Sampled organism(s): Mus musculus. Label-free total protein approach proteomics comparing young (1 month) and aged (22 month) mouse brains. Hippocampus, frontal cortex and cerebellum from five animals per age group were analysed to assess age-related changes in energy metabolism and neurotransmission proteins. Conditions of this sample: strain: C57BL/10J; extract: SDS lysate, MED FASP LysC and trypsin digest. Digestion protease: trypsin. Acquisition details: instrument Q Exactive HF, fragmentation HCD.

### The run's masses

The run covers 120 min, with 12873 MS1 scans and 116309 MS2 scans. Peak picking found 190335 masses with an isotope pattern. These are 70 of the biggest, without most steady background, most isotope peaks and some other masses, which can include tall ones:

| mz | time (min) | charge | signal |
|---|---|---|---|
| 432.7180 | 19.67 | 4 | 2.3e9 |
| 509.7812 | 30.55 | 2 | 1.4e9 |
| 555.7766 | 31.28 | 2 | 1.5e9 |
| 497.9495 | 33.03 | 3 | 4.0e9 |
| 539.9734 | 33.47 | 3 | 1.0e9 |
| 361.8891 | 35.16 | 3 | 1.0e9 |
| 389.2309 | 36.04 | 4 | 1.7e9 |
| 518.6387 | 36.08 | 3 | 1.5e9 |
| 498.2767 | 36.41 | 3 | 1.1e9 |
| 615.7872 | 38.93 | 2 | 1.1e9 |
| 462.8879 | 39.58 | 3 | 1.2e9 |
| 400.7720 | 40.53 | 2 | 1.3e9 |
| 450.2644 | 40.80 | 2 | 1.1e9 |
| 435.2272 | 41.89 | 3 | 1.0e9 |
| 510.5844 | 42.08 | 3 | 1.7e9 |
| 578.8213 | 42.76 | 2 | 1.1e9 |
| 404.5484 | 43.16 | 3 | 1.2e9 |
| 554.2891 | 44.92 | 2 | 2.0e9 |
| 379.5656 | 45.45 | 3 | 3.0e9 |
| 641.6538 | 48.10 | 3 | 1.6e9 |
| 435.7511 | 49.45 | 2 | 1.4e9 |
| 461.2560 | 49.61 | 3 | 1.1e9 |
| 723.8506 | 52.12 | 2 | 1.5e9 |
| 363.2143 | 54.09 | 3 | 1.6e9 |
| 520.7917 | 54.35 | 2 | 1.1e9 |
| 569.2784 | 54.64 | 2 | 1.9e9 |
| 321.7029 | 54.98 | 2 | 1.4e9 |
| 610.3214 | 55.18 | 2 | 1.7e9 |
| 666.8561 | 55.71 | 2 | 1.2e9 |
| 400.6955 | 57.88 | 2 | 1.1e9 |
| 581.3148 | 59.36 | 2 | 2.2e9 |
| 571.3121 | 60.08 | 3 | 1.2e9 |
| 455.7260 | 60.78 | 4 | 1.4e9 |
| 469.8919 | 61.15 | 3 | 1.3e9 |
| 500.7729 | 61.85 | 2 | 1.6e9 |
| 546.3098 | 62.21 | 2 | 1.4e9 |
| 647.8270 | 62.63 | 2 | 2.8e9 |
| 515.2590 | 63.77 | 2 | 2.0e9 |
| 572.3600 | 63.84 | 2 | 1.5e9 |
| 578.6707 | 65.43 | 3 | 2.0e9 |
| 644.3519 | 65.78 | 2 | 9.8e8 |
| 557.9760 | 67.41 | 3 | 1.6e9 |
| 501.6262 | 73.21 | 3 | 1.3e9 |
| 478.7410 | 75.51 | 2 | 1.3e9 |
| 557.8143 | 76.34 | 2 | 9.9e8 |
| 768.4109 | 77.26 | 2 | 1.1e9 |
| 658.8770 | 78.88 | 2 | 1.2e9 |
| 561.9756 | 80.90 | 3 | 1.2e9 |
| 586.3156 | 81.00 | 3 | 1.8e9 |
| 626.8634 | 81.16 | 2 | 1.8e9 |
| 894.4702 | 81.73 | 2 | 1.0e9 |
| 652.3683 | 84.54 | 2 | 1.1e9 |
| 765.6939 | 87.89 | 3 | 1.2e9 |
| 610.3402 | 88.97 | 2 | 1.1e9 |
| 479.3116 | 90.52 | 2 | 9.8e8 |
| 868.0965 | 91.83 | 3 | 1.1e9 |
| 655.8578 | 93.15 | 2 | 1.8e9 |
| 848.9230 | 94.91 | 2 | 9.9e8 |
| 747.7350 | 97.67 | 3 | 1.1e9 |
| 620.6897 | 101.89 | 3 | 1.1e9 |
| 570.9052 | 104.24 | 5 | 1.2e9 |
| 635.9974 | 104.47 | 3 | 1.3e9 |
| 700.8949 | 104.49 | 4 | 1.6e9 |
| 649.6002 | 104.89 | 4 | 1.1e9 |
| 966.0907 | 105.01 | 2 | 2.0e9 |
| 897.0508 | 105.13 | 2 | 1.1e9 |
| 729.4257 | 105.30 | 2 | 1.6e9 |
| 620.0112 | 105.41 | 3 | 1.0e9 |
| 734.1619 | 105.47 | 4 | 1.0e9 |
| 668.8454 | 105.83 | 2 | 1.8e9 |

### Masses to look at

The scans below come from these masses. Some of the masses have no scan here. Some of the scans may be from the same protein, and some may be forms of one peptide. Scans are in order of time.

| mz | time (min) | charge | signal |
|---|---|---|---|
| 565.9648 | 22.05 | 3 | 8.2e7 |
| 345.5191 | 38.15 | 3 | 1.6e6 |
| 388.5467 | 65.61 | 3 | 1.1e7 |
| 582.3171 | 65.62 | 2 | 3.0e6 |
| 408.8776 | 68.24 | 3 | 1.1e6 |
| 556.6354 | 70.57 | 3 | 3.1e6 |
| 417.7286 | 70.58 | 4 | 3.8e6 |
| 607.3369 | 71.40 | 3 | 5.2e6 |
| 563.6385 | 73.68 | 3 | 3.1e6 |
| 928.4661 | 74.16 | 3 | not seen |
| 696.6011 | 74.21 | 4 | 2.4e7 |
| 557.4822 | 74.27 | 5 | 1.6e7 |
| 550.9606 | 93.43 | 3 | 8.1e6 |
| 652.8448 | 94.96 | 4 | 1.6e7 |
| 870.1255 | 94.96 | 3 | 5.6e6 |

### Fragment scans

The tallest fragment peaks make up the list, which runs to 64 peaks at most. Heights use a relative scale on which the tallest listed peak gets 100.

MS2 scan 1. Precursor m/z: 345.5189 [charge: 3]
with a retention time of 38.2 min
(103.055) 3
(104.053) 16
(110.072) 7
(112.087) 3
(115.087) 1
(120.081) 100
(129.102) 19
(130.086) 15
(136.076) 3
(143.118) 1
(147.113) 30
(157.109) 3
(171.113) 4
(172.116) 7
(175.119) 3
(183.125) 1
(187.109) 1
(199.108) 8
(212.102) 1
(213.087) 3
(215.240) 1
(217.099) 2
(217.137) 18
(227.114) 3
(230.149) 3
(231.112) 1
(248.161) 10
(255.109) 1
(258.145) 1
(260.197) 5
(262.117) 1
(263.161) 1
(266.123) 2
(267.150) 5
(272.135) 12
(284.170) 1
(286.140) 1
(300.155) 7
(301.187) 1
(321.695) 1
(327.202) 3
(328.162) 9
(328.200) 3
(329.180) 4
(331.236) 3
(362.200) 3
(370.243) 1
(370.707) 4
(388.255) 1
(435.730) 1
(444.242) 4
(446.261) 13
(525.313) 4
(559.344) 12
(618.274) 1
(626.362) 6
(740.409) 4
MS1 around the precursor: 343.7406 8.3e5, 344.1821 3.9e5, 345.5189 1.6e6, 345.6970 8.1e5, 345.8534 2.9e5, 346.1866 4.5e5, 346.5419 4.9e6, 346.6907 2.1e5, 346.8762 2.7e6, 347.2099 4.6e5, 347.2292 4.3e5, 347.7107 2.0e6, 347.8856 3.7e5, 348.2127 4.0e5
Likeliest peptide: FFNTHQLK
Est. probability: 99%
Interpreted peaks:
F immonium	120.08
y1	147.11
y1-H2O	129.10
y1-NH3	130.09
H immonium	110.07
y5	626.36
y2	260.20
a2	267.15
y7++	444.24
y4	525.31
y6	740.41
y6++	370.71
int HQ	266.12
y3	388.26
y4++	263.16
y7-NH3++	435.73
int FN	262.12
y3-H2O	370.24

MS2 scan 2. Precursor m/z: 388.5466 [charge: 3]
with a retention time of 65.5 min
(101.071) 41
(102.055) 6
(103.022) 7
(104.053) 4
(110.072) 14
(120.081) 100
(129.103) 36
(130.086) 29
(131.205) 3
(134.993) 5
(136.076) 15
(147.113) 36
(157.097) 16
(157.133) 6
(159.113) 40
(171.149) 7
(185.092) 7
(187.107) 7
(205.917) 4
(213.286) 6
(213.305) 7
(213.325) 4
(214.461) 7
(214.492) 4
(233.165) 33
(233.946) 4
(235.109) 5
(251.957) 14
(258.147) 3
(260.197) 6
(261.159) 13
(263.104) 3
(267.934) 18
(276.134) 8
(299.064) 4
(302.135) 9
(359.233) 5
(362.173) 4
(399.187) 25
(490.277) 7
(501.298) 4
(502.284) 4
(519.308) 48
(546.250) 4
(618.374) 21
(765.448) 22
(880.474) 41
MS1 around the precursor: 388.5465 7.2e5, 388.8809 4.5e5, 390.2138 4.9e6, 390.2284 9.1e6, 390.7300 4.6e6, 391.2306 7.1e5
Likeliest peptide: PSVDFVCRLK
Est. probability: 99%
Interpreted peaks:
F immonium	120.08
y4	519.31
y7	880.47
int SV-CO	159.11
y1	147.11
y1-H2O	129.10
y1-NH3	130.09
b4	399.19
y6	765.45
y5	618.37
a2	157.10
int SVD	302.14
int SV	187.11
y8++	490.28
b2	185.09
y2	260.20
int DF-CO	235.11
b5	546.25
y4-H2O	501.30
int VDF	362.17
y4-NH3	502.28
int DF	263.10

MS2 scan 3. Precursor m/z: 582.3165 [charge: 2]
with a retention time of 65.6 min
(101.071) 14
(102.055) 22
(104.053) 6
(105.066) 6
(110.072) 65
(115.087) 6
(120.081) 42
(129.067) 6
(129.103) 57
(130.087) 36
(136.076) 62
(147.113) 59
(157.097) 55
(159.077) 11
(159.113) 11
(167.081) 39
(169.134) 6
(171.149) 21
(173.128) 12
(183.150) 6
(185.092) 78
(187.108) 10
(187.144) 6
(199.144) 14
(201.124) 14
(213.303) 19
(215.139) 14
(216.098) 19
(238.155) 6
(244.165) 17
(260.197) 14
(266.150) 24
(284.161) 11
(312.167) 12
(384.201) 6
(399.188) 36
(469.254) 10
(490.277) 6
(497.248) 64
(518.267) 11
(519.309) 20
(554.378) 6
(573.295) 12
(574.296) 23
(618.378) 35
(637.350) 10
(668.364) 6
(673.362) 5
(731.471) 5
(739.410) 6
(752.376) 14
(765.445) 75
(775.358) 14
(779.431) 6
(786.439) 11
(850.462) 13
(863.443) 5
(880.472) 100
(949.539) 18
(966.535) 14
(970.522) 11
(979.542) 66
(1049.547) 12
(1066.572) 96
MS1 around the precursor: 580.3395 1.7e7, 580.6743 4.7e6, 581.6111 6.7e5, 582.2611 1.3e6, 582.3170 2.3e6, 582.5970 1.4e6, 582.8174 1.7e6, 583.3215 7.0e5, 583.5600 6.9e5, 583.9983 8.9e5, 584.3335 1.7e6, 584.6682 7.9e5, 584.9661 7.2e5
Same neutral mass as scan 2, in a different charge state and at about the same time. The peaks in common include scan 2's b4, y1, y2, y4, y5, y6, y7 and y8++.
Likeliest peptide: PSVDFVCRLK
Est. probability: 99%
Interpreted peaks:
y7	880.47
y9	1066.57
b2	185.09
y6	765.45
y8	979.54
y1	147.11
y1-H2O	129.10
a2	157.10
F immonium	120.08
b2-H2O	167.08
y1-NH3	130.09
b4	399.19
y5	618.38
b3-H2O	266.15
y4	519.31
y2	260.20
y9-NH3	1049.55
int SV-CO	159.11
b3	284.16
int SV	187.11
y8++	490.28
y7-NH3	863.44

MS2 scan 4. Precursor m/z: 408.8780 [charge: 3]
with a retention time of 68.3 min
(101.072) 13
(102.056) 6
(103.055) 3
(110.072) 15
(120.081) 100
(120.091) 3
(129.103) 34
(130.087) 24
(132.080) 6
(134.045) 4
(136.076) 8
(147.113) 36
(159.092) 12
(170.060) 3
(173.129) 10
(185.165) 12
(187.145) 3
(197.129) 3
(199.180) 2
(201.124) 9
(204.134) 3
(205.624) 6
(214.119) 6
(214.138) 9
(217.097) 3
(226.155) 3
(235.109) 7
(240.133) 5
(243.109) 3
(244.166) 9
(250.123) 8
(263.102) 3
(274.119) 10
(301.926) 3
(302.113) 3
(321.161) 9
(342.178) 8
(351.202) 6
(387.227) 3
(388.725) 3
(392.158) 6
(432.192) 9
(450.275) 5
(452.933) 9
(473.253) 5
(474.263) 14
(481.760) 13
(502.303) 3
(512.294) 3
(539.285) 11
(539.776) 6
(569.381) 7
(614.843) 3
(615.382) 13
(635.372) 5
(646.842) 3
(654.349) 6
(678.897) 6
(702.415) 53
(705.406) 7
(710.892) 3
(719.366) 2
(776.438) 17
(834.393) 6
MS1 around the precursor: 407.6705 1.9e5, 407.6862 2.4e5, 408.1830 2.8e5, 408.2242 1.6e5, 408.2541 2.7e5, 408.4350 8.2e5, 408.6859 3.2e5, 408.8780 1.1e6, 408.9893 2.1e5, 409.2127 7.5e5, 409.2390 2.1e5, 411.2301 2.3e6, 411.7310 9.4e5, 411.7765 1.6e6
Likeliest peptide: FDWAARFSPK
Est. probability: 99%
Interpreted peaks:
F immonium	120.08
y1	147.11
y1-H2O	129.10
y1-NH3	130.09
y7	776.44
y8++	481.76
W immonium	159.09
y9++	539.29
y2	244.17
a2	235.11
y6	705.41
y8-NH3++	473.25
b2	263.10
y2-H2O	226.16
y7++	388.73

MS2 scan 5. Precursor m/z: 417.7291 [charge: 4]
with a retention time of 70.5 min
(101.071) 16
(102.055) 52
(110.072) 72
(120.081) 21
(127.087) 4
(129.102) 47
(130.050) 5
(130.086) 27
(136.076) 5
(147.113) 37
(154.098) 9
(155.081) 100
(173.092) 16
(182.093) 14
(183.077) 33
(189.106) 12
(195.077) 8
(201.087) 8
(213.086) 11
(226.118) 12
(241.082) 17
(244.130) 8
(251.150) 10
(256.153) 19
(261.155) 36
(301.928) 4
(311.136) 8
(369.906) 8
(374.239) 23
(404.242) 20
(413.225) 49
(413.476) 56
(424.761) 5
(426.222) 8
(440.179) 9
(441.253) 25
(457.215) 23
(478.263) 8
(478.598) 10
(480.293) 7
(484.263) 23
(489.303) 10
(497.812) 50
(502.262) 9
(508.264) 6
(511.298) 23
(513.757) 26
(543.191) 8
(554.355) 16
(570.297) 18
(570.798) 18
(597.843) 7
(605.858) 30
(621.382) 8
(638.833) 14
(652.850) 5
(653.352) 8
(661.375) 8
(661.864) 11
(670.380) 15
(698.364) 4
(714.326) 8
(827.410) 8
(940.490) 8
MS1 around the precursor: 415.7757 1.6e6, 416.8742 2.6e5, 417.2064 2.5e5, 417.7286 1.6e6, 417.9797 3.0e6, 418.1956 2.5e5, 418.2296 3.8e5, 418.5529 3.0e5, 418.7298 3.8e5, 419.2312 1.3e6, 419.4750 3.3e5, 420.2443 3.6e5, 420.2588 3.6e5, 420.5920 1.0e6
Likeliest peptide: QAEECITRLIHLNK
Est. probability: 99%
Interpreted peaks:
H immonium	110.07
precursor-NH3++++	413.48
E immonium	102.06
y8++	497.81
precursor-H2O++++	413.23
y1-H2O	129.10
y1	147.11
y2	261.16
b2-NH3	183.08
y10++	605.86
y1-NH3	130.09
b9-H2O++	513.76
b8-H2O++	457.22
y4	511.30
y3	374.24
y10+++	404.24
y4++	256.15
b10-H2O++ 13C	570.80
b10-H2O++	570.30
y9++	554.36
a1	101.07
int AE-CO	173.09
y11++	670.38
b2-H2O	182.09
b11-H2O++	638.83
y11-NH3++	661.86
y8-NH3++	489.30
int IH	251.15
b4-H2O	440.18
y11-H2O++	661.38
b5-H2O	543.19
int AE	201.09
b3-H2O	311.14
y9+++	369.91
y2-NH3	244.13

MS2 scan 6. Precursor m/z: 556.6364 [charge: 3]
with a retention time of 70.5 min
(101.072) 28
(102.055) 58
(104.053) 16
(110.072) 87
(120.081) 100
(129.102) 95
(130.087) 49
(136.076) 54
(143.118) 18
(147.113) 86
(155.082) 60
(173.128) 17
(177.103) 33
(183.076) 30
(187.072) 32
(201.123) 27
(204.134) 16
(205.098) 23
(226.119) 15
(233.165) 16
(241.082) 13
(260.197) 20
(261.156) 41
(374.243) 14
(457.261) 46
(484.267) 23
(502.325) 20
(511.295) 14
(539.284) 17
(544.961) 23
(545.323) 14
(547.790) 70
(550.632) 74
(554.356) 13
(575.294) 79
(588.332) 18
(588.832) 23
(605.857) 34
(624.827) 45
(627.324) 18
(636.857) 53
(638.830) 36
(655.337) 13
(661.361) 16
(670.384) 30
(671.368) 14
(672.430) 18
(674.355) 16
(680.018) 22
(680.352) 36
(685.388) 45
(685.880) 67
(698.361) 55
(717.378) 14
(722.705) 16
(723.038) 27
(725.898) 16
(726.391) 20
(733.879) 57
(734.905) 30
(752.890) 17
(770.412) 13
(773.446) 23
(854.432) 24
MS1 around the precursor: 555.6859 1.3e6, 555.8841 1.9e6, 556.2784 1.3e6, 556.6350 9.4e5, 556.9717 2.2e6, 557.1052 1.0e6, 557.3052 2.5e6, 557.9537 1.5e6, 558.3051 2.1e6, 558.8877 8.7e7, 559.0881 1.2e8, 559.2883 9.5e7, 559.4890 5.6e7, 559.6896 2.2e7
The same neutral mass as scan 5, at another charge and at about the same time. Shared peaks include that scan's y1, y2, y3, y4, y9++, y10++ and y11++.
Likeliest peptide: QAEECITRLIHLNK
Est. probability: 99%
Interpreted peaks:
y1-H2O	129.10
H immonium	110.07
y1	147.11
precursor-H2O+++	550.63
E immonium	102.06
y1-NH3	130.09
y2	261.16
b11-H2O++	638.83
y10++	605.86
y12++	734.91
y11++	670.38
b2-NH3	183.08
a1	101.07
y12-NH3++	726.39
b13-NH3++	752.89
y12-H2O++	725.90
y4	511.30
y3	374.24
y13++	770.41
y9++	554.36

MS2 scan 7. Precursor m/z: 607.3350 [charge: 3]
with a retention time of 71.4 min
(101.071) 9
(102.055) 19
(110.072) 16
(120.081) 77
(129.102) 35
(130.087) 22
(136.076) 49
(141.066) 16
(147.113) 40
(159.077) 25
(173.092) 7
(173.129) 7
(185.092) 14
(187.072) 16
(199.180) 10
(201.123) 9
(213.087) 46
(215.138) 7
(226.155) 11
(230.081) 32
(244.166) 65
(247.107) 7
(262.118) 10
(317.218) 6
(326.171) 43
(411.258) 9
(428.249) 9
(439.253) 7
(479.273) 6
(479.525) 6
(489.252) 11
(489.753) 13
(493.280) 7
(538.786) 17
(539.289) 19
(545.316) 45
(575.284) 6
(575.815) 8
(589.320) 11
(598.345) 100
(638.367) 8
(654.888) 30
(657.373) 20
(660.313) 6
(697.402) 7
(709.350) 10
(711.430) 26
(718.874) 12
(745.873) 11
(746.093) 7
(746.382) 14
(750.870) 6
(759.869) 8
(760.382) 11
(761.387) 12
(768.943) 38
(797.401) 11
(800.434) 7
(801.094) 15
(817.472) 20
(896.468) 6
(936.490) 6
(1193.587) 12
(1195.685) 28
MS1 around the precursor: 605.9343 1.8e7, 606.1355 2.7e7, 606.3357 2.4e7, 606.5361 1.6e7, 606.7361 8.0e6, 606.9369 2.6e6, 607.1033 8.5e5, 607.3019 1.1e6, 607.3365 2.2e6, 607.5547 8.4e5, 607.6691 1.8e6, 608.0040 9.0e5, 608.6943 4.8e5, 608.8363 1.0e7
Likeliest peptide: GEPDIIPATRNEPIGLK
Est. probability: 90%
Interpreted peaks:
y11++	598.35
y15+++	545.32
int PDI	326.17
y1	147.11
y14++	768.94
y1-H2O	129.10
y12++	654.89
y11	1195.69
y13++	711.43
a2	159.08
y1-NH3	130.09
y15++	817.47
E immonium	102.06
b2	187.07
int PDII	439.25
y3	317.22

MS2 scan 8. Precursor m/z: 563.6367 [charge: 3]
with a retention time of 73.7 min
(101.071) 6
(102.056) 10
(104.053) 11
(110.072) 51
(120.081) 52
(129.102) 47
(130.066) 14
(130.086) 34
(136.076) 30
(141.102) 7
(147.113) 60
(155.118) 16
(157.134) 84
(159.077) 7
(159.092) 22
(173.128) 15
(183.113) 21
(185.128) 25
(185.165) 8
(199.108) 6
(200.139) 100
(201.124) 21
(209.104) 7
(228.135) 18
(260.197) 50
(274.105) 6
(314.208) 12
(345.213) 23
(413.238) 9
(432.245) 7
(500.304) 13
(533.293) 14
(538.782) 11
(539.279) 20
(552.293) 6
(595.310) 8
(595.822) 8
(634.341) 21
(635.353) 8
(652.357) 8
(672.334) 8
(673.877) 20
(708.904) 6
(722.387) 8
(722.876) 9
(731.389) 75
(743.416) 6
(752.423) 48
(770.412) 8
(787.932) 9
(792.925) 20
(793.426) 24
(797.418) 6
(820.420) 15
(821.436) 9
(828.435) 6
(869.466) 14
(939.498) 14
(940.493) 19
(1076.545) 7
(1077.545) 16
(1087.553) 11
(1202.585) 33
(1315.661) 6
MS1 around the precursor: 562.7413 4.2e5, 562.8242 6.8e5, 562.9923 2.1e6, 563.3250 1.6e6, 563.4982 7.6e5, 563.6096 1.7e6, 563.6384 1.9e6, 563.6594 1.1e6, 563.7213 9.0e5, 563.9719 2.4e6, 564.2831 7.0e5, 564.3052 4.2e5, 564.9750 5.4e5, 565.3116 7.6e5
Likeliest peptide: NLDTVRAVWTTGDIK
Est. probability: 99%
Interpreted peaks:
a2	200.14
y13++	731.39
y1	147.11
y2	260.20
y1-H2O	129.10
y1-NH3	130.09
W immonium	159.09
y6	634.34
y12++	673.88
b2	228.14
y7	820.42
y5	533.29
y13-NH3++	722.88
y14++	787.93
b7	770.41
y13-H2O++	722.39
y4	432.25
int TGD	274.11

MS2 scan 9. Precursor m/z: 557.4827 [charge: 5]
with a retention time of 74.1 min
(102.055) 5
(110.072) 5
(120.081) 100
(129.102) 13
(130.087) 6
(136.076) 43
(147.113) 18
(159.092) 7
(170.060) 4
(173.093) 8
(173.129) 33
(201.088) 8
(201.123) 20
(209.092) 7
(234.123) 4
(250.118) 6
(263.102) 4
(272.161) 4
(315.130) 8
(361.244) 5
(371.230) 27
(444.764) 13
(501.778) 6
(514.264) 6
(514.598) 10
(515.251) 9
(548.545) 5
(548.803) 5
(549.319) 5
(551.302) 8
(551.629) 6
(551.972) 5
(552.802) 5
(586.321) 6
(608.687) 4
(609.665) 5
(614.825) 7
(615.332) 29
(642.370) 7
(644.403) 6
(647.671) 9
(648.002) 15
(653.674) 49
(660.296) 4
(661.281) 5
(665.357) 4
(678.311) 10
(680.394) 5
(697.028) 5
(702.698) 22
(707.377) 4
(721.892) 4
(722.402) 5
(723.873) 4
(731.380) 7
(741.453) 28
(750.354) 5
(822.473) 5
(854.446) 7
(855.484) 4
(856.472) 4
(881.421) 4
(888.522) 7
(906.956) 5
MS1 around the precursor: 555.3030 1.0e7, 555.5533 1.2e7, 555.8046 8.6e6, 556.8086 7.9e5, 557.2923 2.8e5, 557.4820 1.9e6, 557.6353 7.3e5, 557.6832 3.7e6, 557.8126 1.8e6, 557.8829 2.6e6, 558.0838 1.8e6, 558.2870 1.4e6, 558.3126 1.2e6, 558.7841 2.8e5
Likeliest peptide: SLAENYFDSTGRLTPEFSHRLTNK
Est. probability: 99%
Interpreted peaks:
F immonium	120.08
y17+++	653.67
Y immonium	136.08
a2	173.13
y16+++	615.33
y18+++	702.70
b2	201.12
y1	147.11
y1-H2O	129.10
b6	678.31
b5	515.25
int AE	201.09
y3-NH3++	173.09
int AEN	315.13
y10++	614.83
y1-NH3	130.09
y8++	501.78
y15+++	586.32
H immonium	110.07
b6-NH3	661.28
E immonium	102.06
int FD	263.10
y7	855.48
b6-H2O	660.30
b3	272.16
y12++	721.89

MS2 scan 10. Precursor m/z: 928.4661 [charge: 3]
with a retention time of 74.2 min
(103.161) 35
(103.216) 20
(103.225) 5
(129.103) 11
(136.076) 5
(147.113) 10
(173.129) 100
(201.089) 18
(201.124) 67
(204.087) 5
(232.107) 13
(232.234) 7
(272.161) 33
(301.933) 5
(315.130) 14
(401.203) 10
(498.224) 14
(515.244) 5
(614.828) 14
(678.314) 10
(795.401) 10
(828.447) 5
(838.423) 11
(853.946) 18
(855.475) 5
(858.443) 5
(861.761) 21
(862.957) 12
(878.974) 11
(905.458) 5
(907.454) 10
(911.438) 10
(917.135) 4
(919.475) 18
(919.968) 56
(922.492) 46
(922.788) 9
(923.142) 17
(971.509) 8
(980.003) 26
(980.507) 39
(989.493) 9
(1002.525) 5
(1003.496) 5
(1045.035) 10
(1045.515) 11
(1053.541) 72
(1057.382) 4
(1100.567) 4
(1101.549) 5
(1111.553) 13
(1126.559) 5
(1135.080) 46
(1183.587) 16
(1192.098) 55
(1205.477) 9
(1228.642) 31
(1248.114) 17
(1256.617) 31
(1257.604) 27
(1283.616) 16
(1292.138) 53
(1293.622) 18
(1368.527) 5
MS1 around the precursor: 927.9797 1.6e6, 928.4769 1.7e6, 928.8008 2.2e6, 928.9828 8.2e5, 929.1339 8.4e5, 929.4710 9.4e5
The same neutral mass as scan 9, at another charge and at about the same time. Shared peaks include that scan's b2, b3, b5, b6, y1, y7 and y10++.
Likeliest peptide: SLAENYFDSTGRLTPEFSHRLTNK
Est. probability: 99%
Interpreted peaks:
a2	173.13
y18++	1053.54
b2	201.12
y20++	1192.10
y22++	1292.14
y19++	1135.08
y16++	922.49
y17++ 13C	980.51
b3	272.16
y21++	1256.62
y10	1228.64
y17++	980.00
y22+++	861.76
int AE	201.09
y21-NH3++	1248.11
y22-NH3++	1283.62
y20-NH3++	1183.59
int AEN	315.13
b5-NH3	498.22
y10++	614.83
y15++	878.97
y1-H2O	129.10
y18-NH3++	1045.04
y1	147.11
b4	401.20
b6	678.31
precursor-NH3+++	922.79
y17-NH3++	971.51
y14++	828.45
b5	515.24
Y immonium	136.08
y19-NH3++	1126.56
y7	855.48

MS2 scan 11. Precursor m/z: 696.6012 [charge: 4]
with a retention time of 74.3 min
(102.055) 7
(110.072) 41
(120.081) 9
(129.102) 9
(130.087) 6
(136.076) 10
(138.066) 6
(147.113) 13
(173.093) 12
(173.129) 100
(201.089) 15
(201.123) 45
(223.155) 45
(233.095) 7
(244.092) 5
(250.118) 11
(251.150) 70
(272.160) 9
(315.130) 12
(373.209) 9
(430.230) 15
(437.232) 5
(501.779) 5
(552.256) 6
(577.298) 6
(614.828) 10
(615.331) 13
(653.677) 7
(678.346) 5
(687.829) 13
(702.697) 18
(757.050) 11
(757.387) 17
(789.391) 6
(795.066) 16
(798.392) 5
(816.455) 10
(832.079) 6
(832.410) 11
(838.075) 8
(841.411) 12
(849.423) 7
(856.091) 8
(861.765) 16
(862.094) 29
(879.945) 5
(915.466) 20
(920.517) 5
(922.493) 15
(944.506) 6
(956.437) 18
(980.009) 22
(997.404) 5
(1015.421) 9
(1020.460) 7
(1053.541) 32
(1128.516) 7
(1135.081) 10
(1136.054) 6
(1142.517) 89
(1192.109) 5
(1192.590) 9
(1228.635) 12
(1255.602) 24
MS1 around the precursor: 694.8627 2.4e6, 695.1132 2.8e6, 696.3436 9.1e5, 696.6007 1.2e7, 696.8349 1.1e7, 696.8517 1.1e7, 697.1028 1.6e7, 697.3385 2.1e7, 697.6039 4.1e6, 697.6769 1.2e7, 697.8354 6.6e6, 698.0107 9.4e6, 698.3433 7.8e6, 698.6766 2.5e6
The same neutral mass as scan 10, at another charge and at about the same time. Recurring here: scan 10's y10, y10++, y16++, y17++, y18++, y19++, y20++ and y22+++.
Likeliest peptide: SLAENYFDSTGRLTPEFSHRLTNK
Est. probability: 90%
Interpreted peaks:
a2	173.13
b2	201.12
H immonium	110.07
y18++	1053.54
y22+++ 13C	862.09
y17++	980.01
y18+++	702.70
b17-NH3++	956.44
y19+++ 13C	757.39
y20+++	795.07
y22+++	861.77
int AE	201.09
y16++	922.49
y1	147.11
y16+++	615.33
int AEN	315.13
y3-NH3++	173.09
y10	1228.64
y19+++	757.05
Y immonium	136.08
y19++	1135.08
y10++	614.83
b3	272.16
y1-H2O	129.10
F immonium	120.08
y21+++	838.08
y17+++	653.68
E immonium	102.06
y1-NH3	130.09
y8++	501.78
int EN	244.09
y20++	1192.11
Probable second peptide in the scan: HLWDYTFGPEK, charge 2, m/z 696.83; its peaks: b2 251.15, y3 373.21, y4 430.23, b3 437.23, b4 552.26, y5 577.30, y6 678.35, y7 841.41, b8 1020.46, y9 1142.52, y10 1255.60

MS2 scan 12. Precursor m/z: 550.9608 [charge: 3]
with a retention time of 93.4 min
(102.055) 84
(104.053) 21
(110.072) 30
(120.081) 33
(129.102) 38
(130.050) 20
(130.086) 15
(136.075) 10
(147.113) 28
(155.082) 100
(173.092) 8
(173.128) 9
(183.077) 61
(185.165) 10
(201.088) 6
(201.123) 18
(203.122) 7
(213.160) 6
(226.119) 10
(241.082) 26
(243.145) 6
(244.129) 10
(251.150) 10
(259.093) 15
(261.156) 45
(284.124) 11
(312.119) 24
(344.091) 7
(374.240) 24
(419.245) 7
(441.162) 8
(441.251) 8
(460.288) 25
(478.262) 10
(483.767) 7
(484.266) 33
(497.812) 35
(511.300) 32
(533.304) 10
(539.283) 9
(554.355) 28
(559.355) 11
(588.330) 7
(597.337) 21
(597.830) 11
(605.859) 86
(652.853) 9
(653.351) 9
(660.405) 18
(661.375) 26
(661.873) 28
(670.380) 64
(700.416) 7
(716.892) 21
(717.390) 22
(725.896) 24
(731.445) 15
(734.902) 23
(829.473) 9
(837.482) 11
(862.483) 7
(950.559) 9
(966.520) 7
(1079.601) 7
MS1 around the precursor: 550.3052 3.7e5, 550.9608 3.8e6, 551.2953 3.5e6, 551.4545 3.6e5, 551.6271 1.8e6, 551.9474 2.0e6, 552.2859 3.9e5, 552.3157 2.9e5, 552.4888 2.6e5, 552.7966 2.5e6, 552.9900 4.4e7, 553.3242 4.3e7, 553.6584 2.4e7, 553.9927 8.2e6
Against scan 5, the neutral mass is about 17.03 Da lighter. Shared peaks include that scan's y1, y2, y3, y4, y8++, y9++, y10++ and y11++.
Likeliest peptide: (pyro)-QAEECITRLIHLNK
Est. probability: 99%
Interpreted peaks:
a2	155.08
y10++	605.86
E immonium	102.06
y11++	670.38
b2	183.08
y2	261.16
y1-H2O	129.10
y8++	497.81
y4	511.30
H immonium	110.07
y11-NH3++	661.87
y1	147.11
y9++	554.36
y11-H2O++	661.38
int EE-H2O	241.08
b3	312.12
y12-H2O++	725.90
y3	374.24
y12++	734.90
y1-NH3	130.09
int EE	259.09
a3	284.12
int IH	251.15
y2-NH3	244.13
b4	441.16
int AE-CO	173.09
y2-H2O	243.15
int AE	201.09

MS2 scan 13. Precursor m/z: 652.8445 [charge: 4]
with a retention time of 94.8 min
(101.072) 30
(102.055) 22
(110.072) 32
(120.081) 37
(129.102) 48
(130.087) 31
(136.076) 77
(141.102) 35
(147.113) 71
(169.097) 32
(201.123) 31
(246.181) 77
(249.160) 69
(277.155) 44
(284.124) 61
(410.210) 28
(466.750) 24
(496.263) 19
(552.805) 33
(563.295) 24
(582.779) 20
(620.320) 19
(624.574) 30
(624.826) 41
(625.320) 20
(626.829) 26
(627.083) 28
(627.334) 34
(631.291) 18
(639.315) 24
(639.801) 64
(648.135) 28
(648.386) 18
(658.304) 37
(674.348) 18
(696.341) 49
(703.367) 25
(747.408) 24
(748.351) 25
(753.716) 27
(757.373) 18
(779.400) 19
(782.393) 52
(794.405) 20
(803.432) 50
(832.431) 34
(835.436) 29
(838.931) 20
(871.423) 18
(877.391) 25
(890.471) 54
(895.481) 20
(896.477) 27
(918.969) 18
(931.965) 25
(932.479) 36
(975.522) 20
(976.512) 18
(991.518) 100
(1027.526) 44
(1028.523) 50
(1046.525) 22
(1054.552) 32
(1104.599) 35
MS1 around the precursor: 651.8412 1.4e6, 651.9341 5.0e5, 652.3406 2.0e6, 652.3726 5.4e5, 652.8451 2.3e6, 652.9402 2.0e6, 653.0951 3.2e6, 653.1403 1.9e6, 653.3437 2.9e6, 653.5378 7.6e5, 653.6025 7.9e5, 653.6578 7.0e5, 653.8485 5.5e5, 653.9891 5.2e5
Likeliest peptide: IPQSHIQQICENILTSGENLSRK
Est. probability: 99%
Interpreted peaks:
y9	991.52
y1	147.11
y8	890.47
y14++	782.39
y7	803.43
b12++	696.34
y1-H2O	129.10
y22++++ 13C	624.83
y10	1104.60
y22+++	832.43
y10++	552.81
H immonium	110.07
y1-NH3	130.09
y22++++	624.57
Q immonium	101.07
b17++	931.97
b8++	466.75
b5	563.30
b11++	639.32
E immonium	102.06
y15++	838.93
y9++	496.26

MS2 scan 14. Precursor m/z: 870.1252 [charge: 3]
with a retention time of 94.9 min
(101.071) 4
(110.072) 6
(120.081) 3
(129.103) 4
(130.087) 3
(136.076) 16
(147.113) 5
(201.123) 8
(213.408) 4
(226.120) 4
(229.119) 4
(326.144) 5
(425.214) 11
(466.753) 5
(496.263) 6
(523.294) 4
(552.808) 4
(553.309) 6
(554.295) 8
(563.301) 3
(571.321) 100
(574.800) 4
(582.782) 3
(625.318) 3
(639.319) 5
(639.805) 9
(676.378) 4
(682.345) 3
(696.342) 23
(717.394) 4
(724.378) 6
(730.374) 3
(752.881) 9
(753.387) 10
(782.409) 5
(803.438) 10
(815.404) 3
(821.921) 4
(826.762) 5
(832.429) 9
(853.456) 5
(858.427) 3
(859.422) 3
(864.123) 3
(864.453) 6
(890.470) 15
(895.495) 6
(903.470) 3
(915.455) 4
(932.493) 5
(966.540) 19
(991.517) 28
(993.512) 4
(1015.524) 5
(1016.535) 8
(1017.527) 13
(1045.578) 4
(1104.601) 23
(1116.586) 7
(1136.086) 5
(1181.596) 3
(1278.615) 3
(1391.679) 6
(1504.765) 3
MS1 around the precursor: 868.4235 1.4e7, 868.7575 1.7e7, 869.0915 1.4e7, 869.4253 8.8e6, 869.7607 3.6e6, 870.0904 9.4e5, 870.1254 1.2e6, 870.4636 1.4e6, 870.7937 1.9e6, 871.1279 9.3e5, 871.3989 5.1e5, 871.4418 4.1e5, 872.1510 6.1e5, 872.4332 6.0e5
Same neutral mass as scan 13, at another charge and at about the same time. The peaks in common include scan 13's y1, y7, y8, y9, y9++, y10, y10++ and y22+++.
Likeliest peptide: IPQSHIQQICENILTSGENLSRK
Est. probability: 99%
Interpreted peaks:
y9	991.52
b12++	696.34
y10	1104.60
y8	890.47
b13++ 13C	753.39
y7	803.44
y22+++	832.43
b13++	752.88
precursor-NH3+++	864.45
y9++	496.26
b12	1391.68
H immonium	110.07
y1	147.11
b8++	466.75
b11++	639.32
b8	932.49
Q immonium	101.07
y1-H2O	129.10
b9	1045.58
y10++	552.81
b9++	523.29
b6	676.38
b10++	574.80
b16++	903.47
b5	563.30
precursor-H2O+++	864.12
y1-NH3	130.09
b13	1504.77

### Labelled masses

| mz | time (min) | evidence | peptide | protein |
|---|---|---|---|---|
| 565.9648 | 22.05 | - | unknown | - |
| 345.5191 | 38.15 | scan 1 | FFNTHQLK | Trip12 |
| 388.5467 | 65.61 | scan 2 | PSVDFVCRLK | Lancl1 |
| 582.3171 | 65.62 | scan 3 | PSVDFVCRLK | Lancl1 |
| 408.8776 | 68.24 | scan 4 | FDWAARFSPK | Trip12 |
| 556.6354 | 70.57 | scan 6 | QAEECITRLIHLNK | Lancl1 |
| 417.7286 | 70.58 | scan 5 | QAEECITRLIHLNK | Lancl1 |
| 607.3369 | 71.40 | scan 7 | GEPDIIPATRNEPIGLK | Katnb1 |
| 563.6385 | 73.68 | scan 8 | NLDTVRAVWTTGDIK | Katnb1 |
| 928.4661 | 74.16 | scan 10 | SLAENYFDSTGRLTPEFSHRLTNK | Lancl1 |
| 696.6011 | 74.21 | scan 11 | SLAENYFDSTGRLTPEFSHRLTNK | Lancl1 |
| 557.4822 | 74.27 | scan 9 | SLAENYFDSTGRLTPEFSHRLTNK | Lancl1 |
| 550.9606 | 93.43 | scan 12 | (pyro)-QAEECITRLIHLNK | Lancl1 |
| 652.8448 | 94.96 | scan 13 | IPQSHIQQICENILTSGENLSRK | Lancl1 |
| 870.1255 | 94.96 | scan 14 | IPQSHIQQICENILTSGENLSRK | Lancl1 |

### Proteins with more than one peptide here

- Scans 1 and 4: 2 peptides of E3 ubiquitin-protein ligase TRIP12 (Trip12, G5E870). These scans cover residues 260-269 and 1293-1300 of its 2025 residues.
- Scans 2, 3, 5, 6, 9, 10, 11, 12, 13 and 14: 4 peptides of Glutathione S-transferase LANCL1 (Lancl1, O89112). These scans cover residues 16-39, 129-142, 174-196 and 246-255 of its 399 residues.
- Scans 7 and 8: 2 peptides of Katanin p80 WD40 repeat-containing subunit B1 (Katnb1, Q8BG40). These scans cover residues 453-469 and 511-525 of its 658 residues.